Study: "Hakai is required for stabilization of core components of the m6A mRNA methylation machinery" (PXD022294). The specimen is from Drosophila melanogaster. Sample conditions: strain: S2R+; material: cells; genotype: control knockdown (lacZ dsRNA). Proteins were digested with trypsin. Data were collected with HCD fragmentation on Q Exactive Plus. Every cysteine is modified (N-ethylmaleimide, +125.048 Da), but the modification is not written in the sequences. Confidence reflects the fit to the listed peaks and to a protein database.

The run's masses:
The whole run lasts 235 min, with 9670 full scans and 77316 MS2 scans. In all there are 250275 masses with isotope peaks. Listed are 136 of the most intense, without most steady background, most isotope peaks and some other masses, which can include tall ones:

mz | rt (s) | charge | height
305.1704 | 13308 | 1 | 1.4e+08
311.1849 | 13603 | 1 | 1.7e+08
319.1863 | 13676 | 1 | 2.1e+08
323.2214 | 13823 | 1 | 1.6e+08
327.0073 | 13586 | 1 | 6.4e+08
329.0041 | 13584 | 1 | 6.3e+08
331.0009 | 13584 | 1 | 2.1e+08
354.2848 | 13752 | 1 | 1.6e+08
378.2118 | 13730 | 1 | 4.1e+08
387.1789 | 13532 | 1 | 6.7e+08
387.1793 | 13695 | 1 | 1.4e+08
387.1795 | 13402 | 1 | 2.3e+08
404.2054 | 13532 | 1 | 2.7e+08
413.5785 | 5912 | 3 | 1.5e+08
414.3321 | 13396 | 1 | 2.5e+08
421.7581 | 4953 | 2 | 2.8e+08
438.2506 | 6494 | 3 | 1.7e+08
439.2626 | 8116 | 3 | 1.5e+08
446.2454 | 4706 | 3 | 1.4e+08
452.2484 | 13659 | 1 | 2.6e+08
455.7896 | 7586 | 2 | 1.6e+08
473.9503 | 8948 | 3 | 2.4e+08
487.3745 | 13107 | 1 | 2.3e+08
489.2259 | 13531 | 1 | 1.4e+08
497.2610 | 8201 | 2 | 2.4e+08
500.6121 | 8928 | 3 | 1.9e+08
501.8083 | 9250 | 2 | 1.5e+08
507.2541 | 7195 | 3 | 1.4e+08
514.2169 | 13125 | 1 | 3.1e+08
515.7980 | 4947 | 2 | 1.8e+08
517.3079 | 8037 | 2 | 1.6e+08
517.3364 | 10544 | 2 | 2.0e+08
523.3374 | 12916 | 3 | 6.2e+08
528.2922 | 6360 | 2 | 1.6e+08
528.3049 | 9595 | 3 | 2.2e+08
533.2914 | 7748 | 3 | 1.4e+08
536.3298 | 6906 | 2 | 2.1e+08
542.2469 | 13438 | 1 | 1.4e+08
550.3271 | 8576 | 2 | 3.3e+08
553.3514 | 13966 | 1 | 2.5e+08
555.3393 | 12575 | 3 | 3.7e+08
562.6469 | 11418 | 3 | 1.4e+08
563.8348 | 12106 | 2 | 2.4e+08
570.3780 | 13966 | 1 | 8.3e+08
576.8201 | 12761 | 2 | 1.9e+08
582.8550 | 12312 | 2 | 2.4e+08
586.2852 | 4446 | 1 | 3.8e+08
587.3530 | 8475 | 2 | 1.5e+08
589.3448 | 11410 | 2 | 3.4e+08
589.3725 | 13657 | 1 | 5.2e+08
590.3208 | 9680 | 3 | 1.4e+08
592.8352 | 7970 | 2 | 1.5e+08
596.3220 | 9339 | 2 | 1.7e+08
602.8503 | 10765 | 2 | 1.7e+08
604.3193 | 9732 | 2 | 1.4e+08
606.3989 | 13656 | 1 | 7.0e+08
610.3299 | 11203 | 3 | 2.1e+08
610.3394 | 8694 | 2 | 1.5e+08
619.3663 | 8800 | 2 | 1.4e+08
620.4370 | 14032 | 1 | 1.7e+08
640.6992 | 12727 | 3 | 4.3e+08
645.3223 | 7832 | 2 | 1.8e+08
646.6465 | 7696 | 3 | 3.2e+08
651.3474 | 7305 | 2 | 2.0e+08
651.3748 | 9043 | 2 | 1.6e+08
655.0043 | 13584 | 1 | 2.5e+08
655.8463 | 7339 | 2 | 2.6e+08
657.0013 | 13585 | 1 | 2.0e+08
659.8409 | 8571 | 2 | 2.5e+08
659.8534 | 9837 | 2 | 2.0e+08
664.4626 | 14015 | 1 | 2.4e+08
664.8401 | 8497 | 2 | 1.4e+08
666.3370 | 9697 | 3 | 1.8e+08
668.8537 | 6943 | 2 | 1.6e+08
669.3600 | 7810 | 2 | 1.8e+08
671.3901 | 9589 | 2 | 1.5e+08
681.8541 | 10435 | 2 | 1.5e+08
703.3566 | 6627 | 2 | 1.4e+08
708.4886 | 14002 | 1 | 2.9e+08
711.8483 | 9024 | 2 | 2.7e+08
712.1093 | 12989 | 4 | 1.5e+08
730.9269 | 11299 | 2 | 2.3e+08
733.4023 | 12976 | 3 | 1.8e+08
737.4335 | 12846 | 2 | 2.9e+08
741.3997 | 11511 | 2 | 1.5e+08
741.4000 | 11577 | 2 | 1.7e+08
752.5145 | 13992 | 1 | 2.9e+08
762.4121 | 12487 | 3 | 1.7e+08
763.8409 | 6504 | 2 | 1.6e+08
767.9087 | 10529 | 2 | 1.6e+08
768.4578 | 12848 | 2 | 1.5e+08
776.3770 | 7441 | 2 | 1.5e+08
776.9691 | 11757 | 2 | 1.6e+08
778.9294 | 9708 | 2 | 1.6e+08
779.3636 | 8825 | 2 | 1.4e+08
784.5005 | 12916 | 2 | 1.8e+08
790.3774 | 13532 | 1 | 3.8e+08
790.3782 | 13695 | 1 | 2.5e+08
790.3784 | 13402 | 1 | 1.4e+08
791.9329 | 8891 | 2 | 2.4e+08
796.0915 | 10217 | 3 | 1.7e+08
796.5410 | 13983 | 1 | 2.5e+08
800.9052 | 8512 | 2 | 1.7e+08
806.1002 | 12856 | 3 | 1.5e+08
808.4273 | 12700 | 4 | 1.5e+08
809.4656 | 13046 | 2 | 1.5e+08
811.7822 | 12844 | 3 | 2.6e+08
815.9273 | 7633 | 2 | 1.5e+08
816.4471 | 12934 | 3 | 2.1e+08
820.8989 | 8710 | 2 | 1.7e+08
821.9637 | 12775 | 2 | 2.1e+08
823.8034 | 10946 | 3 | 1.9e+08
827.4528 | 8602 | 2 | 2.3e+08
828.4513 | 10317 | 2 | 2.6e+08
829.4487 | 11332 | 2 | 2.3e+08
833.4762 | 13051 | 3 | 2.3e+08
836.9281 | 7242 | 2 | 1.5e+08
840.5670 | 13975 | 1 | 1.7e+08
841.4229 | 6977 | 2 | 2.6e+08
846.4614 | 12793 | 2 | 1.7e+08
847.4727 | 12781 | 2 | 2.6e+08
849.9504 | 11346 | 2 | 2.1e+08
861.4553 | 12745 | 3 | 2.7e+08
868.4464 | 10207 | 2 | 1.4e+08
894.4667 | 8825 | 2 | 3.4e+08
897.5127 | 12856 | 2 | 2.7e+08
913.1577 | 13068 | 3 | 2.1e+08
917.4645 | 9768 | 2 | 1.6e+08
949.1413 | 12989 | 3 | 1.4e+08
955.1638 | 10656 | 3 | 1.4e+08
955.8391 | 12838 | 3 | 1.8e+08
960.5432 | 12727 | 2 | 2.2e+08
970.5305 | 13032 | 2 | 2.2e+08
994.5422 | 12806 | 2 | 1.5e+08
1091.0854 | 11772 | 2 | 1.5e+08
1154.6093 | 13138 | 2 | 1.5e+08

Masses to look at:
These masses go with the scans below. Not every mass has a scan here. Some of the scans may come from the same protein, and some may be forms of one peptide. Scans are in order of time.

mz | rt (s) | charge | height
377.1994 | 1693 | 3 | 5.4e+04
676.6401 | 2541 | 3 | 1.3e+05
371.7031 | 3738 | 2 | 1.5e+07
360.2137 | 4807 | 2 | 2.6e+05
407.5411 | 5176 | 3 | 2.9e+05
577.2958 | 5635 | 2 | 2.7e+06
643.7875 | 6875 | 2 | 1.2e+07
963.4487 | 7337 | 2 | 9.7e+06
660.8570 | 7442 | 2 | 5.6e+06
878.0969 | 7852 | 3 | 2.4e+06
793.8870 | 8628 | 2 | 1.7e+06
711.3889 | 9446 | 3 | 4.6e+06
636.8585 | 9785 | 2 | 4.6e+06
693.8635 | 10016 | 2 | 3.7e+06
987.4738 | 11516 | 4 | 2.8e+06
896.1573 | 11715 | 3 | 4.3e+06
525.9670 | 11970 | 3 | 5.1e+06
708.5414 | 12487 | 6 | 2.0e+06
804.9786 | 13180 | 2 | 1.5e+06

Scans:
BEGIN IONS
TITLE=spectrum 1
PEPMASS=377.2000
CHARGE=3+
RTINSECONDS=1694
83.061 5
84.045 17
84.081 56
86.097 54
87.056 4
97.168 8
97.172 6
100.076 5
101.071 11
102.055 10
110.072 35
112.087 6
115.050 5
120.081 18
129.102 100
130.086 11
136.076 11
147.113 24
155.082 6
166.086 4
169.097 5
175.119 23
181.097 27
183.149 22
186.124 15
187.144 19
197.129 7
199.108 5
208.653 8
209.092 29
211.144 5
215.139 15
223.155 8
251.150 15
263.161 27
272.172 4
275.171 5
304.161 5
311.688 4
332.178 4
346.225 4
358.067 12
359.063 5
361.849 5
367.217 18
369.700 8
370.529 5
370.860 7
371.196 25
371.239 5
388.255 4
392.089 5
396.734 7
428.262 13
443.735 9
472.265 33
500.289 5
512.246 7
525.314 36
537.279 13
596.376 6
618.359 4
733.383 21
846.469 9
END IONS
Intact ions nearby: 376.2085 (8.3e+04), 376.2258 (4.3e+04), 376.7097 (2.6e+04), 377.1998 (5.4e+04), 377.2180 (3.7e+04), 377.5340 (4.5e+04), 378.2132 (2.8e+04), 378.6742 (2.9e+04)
Ion assignments: none made
Peptide matches: unknown

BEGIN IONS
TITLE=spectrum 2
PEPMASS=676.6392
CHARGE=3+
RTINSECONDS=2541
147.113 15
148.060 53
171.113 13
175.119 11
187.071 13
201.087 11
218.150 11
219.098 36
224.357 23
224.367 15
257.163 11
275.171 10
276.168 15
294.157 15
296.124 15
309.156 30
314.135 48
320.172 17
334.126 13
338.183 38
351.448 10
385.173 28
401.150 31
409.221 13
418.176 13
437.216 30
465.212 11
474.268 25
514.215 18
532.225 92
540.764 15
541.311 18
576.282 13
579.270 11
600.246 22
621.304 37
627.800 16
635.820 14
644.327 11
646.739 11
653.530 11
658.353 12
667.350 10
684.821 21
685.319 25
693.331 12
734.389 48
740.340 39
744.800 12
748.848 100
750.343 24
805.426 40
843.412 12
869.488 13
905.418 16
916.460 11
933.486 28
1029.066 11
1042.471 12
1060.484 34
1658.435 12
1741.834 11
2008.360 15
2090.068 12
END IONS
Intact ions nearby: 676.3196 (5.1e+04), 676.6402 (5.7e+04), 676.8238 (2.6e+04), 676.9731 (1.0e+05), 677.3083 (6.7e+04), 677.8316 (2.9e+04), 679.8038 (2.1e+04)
Ion assignments:
ion	m/z
y1+	148.060
y2-H2O+	201.087
y2+	219.098
PTD-H2O internal	296.124
PPN internal	309.156
PTD internal	314.135
b3-H2O+	320.172
y3+	334.126
b3+	338.183
PTDA internal	385.173
THPT internal	437.216
y5-H2O+	514.215
y5+	532.225
b11++	579.270
b12++	627.800
b13++	684.821
b13++ M+1	685.319
b14-NH3++	740.340
b14++	748.848
b17++	905.418
b10-H2O+	1042.471
b10+	1060.484
Peptide matches:
1. VTHPTDGHQSPPNQPTDAE (secure)

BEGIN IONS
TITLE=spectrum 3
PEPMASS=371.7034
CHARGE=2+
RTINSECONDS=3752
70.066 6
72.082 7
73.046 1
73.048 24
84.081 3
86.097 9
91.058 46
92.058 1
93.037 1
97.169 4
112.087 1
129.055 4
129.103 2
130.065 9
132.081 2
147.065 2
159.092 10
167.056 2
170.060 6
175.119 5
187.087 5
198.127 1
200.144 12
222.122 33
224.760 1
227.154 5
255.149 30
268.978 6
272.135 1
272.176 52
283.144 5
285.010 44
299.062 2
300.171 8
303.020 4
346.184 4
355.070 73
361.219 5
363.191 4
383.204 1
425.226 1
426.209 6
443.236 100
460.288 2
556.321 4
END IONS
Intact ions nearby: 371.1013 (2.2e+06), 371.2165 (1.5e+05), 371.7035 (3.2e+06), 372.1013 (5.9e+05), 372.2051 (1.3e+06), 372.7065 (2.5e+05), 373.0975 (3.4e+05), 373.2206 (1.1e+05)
Ion assignments: none made
Peptide matches: unidentified

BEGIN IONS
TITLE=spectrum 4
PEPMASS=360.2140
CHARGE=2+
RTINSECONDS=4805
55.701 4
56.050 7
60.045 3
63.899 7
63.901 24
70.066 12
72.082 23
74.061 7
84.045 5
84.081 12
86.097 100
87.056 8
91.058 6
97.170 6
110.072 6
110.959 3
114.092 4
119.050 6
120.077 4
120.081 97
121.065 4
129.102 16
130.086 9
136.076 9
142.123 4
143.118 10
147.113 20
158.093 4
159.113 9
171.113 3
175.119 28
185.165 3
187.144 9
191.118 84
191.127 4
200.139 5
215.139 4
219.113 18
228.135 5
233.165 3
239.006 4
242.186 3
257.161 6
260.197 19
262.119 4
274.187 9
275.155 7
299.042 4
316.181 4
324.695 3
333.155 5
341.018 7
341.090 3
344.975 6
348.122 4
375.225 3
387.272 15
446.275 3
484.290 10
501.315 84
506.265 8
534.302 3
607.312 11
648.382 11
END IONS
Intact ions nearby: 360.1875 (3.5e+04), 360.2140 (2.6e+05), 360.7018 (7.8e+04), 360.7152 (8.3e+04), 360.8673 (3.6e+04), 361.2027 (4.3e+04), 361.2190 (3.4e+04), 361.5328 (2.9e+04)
Ion assignments: none made
Peptide matches: unidentified

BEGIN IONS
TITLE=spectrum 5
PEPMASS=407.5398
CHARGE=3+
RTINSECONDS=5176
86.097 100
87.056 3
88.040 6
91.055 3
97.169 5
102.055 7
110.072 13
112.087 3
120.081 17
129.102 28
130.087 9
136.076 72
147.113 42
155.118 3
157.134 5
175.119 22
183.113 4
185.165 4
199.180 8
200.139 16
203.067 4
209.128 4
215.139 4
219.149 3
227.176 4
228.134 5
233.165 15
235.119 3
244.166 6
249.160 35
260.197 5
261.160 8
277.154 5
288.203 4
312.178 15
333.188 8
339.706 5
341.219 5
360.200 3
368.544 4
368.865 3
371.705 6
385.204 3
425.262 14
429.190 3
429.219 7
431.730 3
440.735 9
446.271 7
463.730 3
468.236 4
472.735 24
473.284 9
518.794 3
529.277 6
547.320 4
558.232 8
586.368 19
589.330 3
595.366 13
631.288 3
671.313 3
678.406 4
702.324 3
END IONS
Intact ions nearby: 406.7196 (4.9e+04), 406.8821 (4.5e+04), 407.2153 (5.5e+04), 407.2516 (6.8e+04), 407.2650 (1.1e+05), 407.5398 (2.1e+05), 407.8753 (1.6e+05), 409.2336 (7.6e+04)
Ion assignments:
ion	m/z
imm. L/I	86.097
imm. D	88.040
imm. H	110.072
imm. R-NH3	112.087
imm. Y	136.076
y1+	175.119
LI-CO internal	199.180
SD internal	203.067
LI internal	227.176
a2+	249.160
b2+	277.154
y2+	312.178
y6-CH4SO++	339.706
y6++	371.705
y3+	425.262
y7++	429.219
y8-CH4SO++	440.735
y8-H2O++	463.730
y8++	472.735
y9++	529.277
y5+	595.366
y6-CH4SO+	678.406
Peptide matches:
1. YLSDM[Oxidation]GLIHR (secure)

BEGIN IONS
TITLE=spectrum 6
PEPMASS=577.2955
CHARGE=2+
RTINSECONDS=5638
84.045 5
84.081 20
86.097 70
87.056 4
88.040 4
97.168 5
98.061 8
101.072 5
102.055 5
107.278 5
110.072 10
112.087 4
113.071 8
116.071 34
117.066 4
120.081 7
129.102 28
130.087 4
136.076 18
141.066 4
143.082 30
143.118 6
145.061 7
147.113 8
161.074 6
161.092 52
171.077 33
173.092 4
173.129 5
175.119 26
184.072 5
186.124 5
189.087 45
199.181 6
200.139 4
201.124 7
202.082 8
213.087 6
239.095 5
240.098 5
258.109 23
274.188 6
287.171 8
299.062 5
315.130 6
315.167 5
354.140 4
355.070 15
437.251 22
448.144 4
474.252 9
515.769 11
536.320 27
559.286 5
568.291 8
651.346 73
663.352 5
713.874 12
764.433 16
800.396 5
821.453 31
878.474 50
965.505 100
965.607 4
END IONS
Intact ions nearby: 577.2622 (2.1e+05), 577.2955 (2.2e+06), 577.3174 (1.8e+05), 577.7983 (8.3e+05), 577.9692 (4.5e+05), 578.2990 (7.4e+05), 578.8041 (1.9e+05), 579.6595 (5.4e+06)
Ion assignments:
ion	m/z
imm. L/I	86.097
imm. D	88.040
imm. R-NH3	112.087
SG-CO internal	117.066
imm. Y	136.076
SG internal	145.061
a2+	161.092
b2-H2O+	171.077
y1+	175.119
SGG-H2O internal	184.072
b2+	189.087
SGG internal	202.082
b3-H2O+	258.109
y2+	274.188
b4-H2O+	315.130
SGGI internal	315.167
y3+	437.251
y9-H2O++	474.252
y4+	536.320
precursor-H2O++	568.291
y5+	651.346
y6+	764.433
y7+	821.453
y8+	878.474
y9+	965.505
Peptide matches:
1. STSGGIDVYVR (secure)

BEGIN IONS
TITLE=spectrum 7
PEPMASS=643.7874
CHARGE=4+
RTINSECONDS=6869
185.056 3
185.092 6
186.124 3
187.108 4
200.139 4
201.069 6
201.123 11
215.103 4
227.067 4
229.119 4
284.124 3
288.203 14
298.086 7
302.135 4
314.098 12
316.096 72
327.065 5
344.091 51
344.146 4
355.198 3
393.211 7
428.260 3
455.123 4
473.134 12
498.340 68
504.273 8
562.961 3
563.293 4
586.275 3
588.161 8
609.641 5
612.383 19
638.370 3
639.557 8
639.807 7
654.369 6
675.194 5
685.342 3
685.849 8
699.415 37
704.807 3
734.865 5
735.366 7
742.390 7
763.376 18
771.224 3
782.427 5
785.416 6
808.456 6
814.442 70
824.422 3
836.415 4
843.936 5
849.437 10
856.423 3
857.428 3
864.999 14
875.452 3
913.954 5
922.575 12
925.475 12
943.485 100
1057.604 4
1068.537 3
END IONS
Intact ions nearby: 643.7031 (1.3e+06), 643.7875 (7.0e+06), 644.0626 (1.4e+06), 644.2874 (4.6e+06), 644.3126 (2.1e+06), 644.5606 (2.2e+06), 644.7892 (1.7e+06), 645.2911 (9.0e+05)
Ion assignments: none made
Peptide matches: unassigned

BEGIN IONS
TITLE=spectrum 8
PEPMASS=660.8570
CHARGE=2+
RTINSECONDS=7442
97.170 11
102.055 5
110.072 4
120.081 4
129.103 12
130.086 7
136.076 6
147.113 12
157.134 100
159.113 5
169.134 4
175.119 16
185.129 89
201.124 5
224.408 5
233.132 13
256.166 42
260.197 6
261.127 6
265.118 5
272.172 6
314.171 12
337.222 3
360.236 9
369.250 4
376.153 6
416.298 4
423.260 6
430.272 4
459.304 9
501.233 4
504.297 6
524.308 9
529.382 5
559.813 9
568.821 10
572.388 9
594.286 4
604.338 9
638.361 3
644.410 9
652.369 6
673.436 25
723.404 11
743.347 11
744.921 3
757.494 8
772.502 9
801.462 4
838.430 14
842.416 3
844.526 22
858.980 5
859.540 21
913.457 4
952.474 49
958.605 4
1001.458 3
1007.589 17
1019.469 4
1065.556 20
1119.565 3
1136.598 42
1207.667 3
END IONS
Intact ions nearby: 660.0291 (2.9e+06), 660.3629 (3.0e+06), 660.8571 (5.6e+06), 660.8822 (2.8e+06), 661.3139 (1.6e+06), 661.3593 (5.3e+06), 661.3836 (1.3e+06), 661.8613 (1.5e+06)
Ion assignments: none made
Peptide matches: unidentified
Several fragments fit a peptide of similar m/z: M[Oxidation]IDIKDGETVSVTLVGKR [z=3] - y1+ 175.119, b2+ 261.127, y3+ 360.236, b3+ 376.153, y4+ 459.304, y5+ 572.388, y6+ 673.436, y7+ 772.502, y8+ 859.540, y9+ 958.605, b9+ 1019.469

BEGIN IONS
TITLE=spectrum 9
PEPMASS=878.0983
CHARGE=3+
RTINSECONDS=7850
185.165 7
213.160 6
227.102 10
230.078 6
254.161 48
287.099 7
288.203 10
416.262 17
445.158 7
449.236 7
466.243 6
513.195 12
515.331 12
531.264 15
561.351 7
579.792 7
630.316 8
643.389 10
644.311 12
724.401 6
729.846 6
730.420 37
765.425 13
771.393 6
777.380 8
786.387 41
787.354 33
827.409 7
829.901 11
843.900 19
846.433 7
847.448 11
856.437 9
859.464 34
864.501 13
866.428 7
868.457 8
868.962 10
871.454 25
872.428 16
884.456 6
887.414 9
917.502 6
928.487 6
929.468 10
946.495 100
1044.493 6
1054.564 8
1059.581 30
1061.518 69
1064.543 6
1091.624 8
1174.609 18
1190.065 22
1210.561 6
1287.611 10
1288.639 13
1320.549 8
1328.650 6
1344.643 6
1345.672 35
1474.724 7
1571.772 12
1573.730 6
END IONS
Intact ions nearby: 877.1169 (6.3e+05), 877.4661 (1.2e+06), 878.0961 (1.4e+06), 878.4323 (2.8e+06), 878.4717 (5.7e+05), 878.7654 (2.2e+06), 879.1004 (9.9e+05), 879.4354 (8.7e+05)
Ion assignments:
ion	m/z
PE internal	227.102
ND internal	230.078
b2+	254.161
GND internal	287.099
y2+	288.203
y3+	416.262
PEGND internal	513.195
y4+	515.331
b9++	531.264
b5+	561.351
b10++	579.792
y5+	643.389
b11++	644.311
b13++	729.846
y6+	730.420
b6-H2O+	771.393
y14-H2O++	777.380
y14++	786.387
b14++	787.354
b15++	843.900
b7+	846.433
y7+	859.464
precursor-NH3+++	872.428
b16++	887.414
y8-H2O+	928.487
b8-H2O+	929.468
y8+	946.495
b9-NH3+	1044.493
y9+	1059.581
b9+	1061.518
y10+	1174.609
y21++	1190.065
b11+	1287.611
y11+	1288.639
y12-NH3+	1328.650
b12+	1344.643
y12+	1345.672
y13+	1474.724
y14+	1571.772
Peptide matches:
1. PRPPICGTNPEGNDLSESQVQIR (probable)

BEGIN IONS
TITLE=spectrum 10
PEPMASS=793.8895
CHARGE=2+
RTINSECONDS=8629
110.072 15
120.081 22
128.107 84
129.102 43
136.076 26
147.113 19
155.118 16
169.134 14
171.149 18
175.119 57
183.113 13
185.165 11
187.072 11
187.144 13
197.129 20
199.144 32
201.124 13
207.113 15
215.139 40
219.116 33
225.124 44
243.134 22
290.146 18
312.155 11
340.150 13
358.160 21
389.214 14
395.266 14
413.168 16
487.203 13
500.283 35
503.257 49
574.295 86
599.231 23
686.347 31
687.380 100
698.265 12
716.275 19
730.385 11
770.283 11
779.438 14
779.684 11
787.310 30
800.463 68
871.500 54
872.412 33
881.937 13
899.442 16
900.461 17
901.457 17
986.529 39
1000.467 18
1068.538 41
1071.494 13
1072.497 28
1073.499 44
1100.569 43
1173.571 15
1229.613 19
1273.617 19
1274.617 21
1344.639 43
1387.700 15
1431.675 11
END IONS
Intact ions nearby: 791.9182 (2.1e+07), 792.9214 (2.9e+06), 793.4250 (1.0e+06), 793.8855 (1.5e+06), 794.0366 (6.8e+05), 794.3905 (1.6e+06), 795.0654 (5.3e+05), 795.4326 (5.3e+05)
Ion assignments: none made
Peptide matches: unknown

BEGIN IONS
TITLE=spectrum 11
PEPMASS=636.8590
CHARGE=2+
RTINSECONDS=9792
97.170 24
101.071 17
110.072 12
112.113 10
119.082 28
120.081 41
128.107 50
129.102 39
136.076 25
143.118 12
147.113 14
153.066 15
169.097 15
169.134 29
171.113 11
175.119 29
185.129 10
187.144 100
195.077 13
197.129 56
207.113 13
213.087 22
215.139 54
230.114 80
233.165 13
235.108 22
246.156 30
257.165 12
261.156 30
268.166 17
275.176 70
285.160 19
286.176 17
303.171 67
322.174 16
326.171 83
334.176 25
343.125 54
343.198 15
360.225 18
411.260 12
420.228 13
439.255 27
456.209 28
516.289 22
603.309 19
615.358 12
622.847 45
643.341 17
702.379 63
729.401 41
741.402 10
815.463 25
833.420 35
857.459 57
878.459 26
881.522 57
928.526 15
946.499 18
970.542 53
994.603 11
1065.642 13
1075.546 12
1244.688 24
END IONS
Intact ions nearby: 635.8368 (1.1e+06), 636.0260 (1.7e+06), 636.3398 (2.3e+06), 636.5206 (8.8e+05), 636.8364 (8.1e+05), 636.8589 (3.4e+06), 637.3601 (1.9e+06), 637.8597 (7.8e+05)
Ion assignments: none made
Peptide matches: unidentified

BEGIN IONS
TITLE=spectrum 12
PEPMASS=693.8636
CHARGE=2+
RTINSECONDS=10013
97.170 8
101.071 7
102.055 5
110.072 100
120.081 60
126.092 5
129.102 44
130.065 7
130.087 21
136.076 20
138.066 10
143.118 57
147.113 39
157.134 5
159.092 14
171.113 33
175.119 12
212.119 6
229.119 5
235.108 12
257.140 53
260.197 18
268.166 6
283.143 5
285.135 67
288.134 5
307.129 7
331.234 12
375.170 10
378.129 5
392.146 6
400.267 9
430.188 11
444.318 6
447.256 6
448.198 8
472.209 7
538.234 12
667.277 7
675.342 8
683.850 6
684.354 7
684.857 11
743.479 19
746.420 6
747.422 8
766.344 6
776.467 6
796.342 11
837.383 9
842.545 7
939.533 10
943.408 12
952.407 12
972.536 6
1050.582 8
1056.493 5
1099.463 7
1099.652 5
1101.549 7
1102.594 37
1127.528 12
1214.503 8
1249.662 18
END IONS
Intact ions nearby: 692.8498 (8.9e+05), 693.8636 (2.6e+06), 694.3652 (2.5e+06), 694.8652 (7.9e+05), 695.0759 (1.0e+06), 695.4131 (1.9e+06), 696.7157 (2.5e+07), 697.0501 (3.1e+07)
Ion assignments:
ion	m/z
imm. H	110.072
imm. F	120.081
y1-H2O+	129.102
y1-NH3+	130.087
imm. Y	136.076
y1+	147.113
YA internal	235.108
a2+	257.140
y2+	260.197
b2+	285.135
y3+	331.234
b3-H2O+	430.188
y4+	444.318
b3+	448.198
b7++	472.209
precursor-H2O++	684.857
y7+	776.467
b6+	796.342
y8+	939.533
b7+	943.408
b8+	1056.493
y9+	1102.594
b9+	1127.528
y10+	1249.662
Peptide matches:
1. HFYYANFLALK (secure)

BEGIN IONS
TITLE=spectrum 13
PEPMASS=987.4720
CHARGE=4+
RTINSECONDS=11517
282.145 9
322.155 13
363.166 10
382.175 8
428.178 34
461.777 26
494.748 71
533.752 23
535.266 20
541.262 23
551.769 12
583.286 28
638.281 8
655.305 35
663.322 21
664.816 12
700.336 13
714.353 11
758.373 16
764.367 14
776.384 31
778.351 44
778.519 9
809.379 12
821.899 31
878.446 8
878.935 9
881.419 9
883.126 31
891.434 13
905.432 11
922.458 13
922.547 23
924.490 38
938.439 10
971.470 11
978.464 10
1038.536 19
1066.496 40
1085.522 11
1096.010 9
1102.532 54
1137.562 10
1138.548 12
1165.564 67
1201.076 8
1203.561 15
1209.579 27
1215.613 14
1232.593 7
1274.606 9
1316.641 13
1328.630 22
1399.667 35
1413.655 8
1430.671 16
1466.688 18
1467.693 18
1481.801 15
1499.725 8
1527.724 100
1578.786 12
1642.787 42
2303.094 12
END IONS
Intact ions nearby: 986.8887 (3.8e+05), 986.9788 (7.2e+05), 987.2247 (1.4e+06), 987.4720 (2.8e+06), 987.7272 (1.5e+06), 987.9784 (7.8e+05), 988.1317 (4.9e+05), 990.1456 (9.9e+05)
Ion assignments:
ion	m/z
y10+	1137.562
y20++	1201.076
b21-NH3++	1274.606
y26++	1578.786
Peptide matches:
1. SN[Deamidated]MLMVIPLTSECRVIYNMENMIGRGHYGTVYK picked at isotope +1 (outside chance)

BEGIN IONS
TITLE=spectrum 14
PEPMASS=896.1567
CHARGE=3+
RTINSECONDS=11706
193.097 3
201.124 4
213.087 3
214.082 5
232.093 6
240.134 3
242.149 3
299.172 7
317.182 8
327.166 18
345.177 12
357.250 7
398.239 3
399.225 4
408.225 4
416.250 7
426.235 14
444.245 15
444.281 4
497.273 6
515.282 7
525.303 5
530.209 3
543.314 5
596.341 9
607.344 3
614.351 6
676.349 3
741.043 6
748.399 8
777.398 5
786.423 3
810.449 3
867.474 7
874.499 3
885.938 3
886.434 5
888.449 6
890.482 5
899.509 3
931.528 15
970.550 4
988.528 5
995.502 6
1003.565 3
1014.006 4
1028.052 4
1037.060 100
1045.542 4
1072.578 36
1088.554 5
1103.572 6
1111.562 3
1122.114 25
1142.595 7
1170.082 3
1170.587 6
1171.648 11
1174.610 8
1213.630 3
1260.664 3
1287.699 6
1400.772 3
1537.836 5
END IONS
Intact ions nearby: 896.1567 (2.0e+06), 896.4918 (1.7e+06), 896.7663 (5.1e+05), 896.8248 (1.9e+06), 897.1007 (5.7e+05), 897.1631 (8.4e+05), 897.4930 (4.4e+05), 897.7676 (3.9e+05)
Ion assignments:
ion	m/z
SI internal	201.124
b3-H2O+	214.082
b3+	232.093
IAG internal	242.149
a4+	317.182
b4-H2O+	327.166
b4+	345.177
y3+	357.250
a5+	416.250
b5-H2O+	426.235
b5+	444.245
y4+	444.281
b6-H2O+	525.303
b6+	543.314
b7-H2O+	596.341
y5+	607.344
b7+	614.351
y8+	874.499
precursor-NH3+++	890.482
y9+	931.528
y21++	988.528
y22-H2O++	1028.052
y22++	1037.060
y23++	1072.578
y11+	1103.572
y25++	1171.648
y12+	1174.610
y13+	1287.699
y14+	1400.772
y15+	1537.836
Peptide matches:
1. SGSIVVAPPAGAAAHLIAGDGPGIYSPLK (secure)

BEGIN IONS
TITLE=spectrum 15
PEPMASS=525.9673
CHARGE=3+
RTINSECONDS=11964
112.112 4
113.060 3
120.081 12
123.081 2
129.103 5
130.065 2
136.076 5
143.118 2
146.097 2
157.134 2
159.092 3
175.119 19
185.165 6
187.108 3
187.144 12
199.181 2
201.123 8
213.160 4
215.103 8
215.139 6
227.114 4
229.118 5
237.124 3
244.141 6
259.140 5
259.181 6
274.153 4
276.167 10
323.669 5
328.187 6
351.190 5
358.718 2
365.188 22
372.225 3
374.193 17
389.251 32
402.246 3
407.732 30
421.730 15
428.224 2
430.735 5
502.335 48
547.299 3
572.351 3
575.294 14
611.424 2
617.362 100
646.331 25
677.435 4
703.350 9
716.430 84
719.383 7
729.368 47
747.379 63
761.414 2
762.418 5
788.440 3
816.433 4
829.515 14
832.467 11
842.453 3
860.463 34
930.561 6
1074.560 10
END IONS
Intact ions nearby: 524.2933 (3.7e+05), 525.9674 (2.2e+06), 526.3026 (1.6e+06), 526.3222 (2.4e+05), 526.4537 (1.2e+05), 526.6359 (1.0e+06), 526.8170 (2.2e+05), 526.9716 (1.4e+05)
Ion assignments:
ion	m/z
imm. F	120.081
y1+	175.119
IV-CO internal	185.165
VD-CO internal	187.108
TI-CO internal	187.144
DI-CO internal	201.123
IV internal	213.160
VD internal	215.103
TI internal	215.139
b2-NH3+	227.114
DI internal	229.118
b2+	244.141
y2-NH3+	259.140
y2+	276.167
b6++	323.669
IVD internal	328.187
y6++	358.718
b7-H2O++	365.188
y3-NH3+	372.225
b7++	374.193
y3+	389.251
b8-H2O++	421.730
b4+	428.224
b8++	430.735
y4+	502.335
a5+	547.299
b5+	575.294
y5+	617.362
b6+	646.331
y6+	716.430
a7+	719.383
b7-H2O+	729.368
b7+	747.379
y7+	829.515
a8+	832.467
b8-H2O+	842.453
b8+	860.463
y8+	930.561
b10+	1074.560
Peptide matches:
1. SRPSFATIVDIITR (secure)

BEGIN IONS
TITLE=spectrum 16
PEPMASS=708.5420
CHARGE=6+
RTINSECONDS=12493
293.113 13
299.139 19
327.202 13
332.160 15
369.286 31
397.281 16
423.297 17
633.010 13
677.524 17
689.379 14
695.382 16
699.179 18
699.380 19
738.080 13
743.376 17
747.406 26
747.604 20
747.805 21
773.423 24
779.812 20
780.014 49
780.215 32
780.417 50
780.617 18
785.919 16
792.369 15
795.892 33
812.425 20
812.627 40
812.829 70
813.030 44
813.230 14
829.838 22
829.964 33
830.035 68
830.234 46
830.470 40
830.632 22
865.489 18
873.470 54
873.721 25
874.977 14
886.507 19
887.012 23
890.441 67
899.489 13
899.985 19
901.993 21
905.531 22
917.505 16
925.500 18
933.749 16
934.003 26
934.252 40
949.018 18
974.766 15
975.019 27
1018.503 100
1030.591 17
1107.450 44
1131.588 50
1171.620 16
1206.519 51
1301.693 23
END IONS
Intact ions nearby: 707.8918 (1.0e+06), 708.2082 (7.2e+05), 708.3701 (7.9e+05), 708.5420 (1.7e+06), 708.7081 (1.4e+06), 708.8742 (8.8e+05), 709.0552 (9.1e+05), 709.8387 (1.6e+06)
Ion assignments: none made
Peptide matches: no peptide assigned

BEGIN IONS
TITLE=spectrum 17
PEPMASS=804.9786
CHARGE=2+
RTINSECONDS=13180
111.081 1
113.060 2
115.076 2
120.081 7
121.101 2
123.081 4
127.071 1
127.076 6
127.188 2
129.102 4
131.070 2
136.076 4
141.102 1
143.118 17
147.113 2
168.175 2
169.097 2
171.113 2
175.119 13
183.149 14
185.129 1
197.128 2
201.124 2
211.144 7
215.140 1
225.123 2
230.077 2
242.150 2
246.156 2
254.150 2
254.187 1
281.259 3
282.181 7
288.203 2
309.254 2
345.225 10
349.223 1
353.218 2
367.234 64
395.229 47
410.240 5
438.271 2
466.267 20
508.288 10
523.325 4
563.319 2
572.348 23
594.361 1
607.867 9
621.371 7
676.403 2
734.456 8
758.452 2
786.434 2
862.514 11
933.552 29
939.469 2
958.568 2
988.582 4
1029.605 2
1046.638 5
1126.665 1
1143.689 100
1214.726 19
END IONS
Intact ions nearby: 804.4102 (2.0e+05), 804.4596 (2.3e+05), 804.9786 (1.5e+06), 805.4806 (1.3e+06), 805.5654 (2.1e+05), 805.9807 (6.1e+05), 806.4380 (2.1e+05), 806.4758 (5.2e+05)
Ion assignments:
ion	m/z
imm. Y	136.076
AP-CO internal	141.102
LG-CO internal	143.118
AP internal	169.097
LG internal	171.113
y1+	175.119
PI-CO internal	183.149
IA internal	185.129
a2+	197.128
PI internal	211.144
b2+	225.123
QL internal	242.150
a3+	254.150
IAP internal	282.181
y2+	288.203
y3+	345.225
APIA internal	353.218
a4+	367.234
b4+	395.229
PIAQ internal	410.240
a5+	438.271
b5+	466.267
y4+	508.288
PIAQL internal	523.325
b6+	563.319
y10++	572.348
y11++	607.867
y5+	621.371
b7+	676.403
y6+	734.456
y7+	862.514
y8+	933.552
b10+	988.582
y9-NH3+	1029.605
y9+	1046.638
y10-NH3+	1126.665
y10+	1143.689
y11+	1214.726
Peptide matches:
1. [Gln->pyro-Glu]-QLGIAPIAQLLYGIR (secure)

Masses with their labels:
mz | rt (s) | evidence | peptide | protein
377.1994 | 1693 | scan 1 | unknown | -
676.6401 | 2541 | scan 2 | VTHPTDGHQSPPNQPTDAE | hop
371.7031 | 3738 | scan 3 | unknown | -
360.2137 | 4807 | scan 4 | unknown | -
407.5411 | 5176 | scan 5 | YLSDM[Oxidation]GLIHR | hop
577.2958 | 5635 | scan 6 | STSGGIDVYVR | hop
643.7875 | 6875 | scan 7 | unknown | -
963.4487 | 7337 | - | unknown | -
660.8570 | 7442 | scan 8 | unknown | -
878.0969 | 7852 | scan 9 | PRPPICGTNPEGNDLSESQVQIR | -
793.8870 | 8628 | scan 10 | unknown | -
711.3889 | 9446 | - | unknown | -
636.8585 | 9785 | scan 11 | unknown | -
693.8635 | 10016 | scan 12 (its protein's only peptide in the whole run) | HFYYANFLALK | MED16 (rests on one peptide)
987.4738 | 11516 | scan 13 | SN[Deamidated]MLMVIPLTSECRVIYNMENMIGRGHYGTVYK picked at isotope +1 (only a guess) | hop, if the peptide is right
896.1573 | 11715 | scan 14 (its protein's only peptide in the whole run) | SGSIVVAPPAGAAAHLIAGDGPGIYSPLK | FoxK (rests on one peptide)
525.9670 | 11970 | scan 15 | SRPSFATIVDIITR | hop
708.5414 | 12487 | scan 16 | unknown | -
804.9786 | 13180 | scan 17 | [Gln->pyro-Glu]-QLGIAPIAQLLYGIR | hop

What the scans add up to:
- Scans 2, 5, 6, 15 and 17: 5 peptides of Tyrosine-protein kinase hopscotch (hop, Q24592). These scans cover residues 77-91, 321-331, 1004-1013, 1140-1153 and 1159-1177 of its 1177 residues. Scan 13 may belong here too.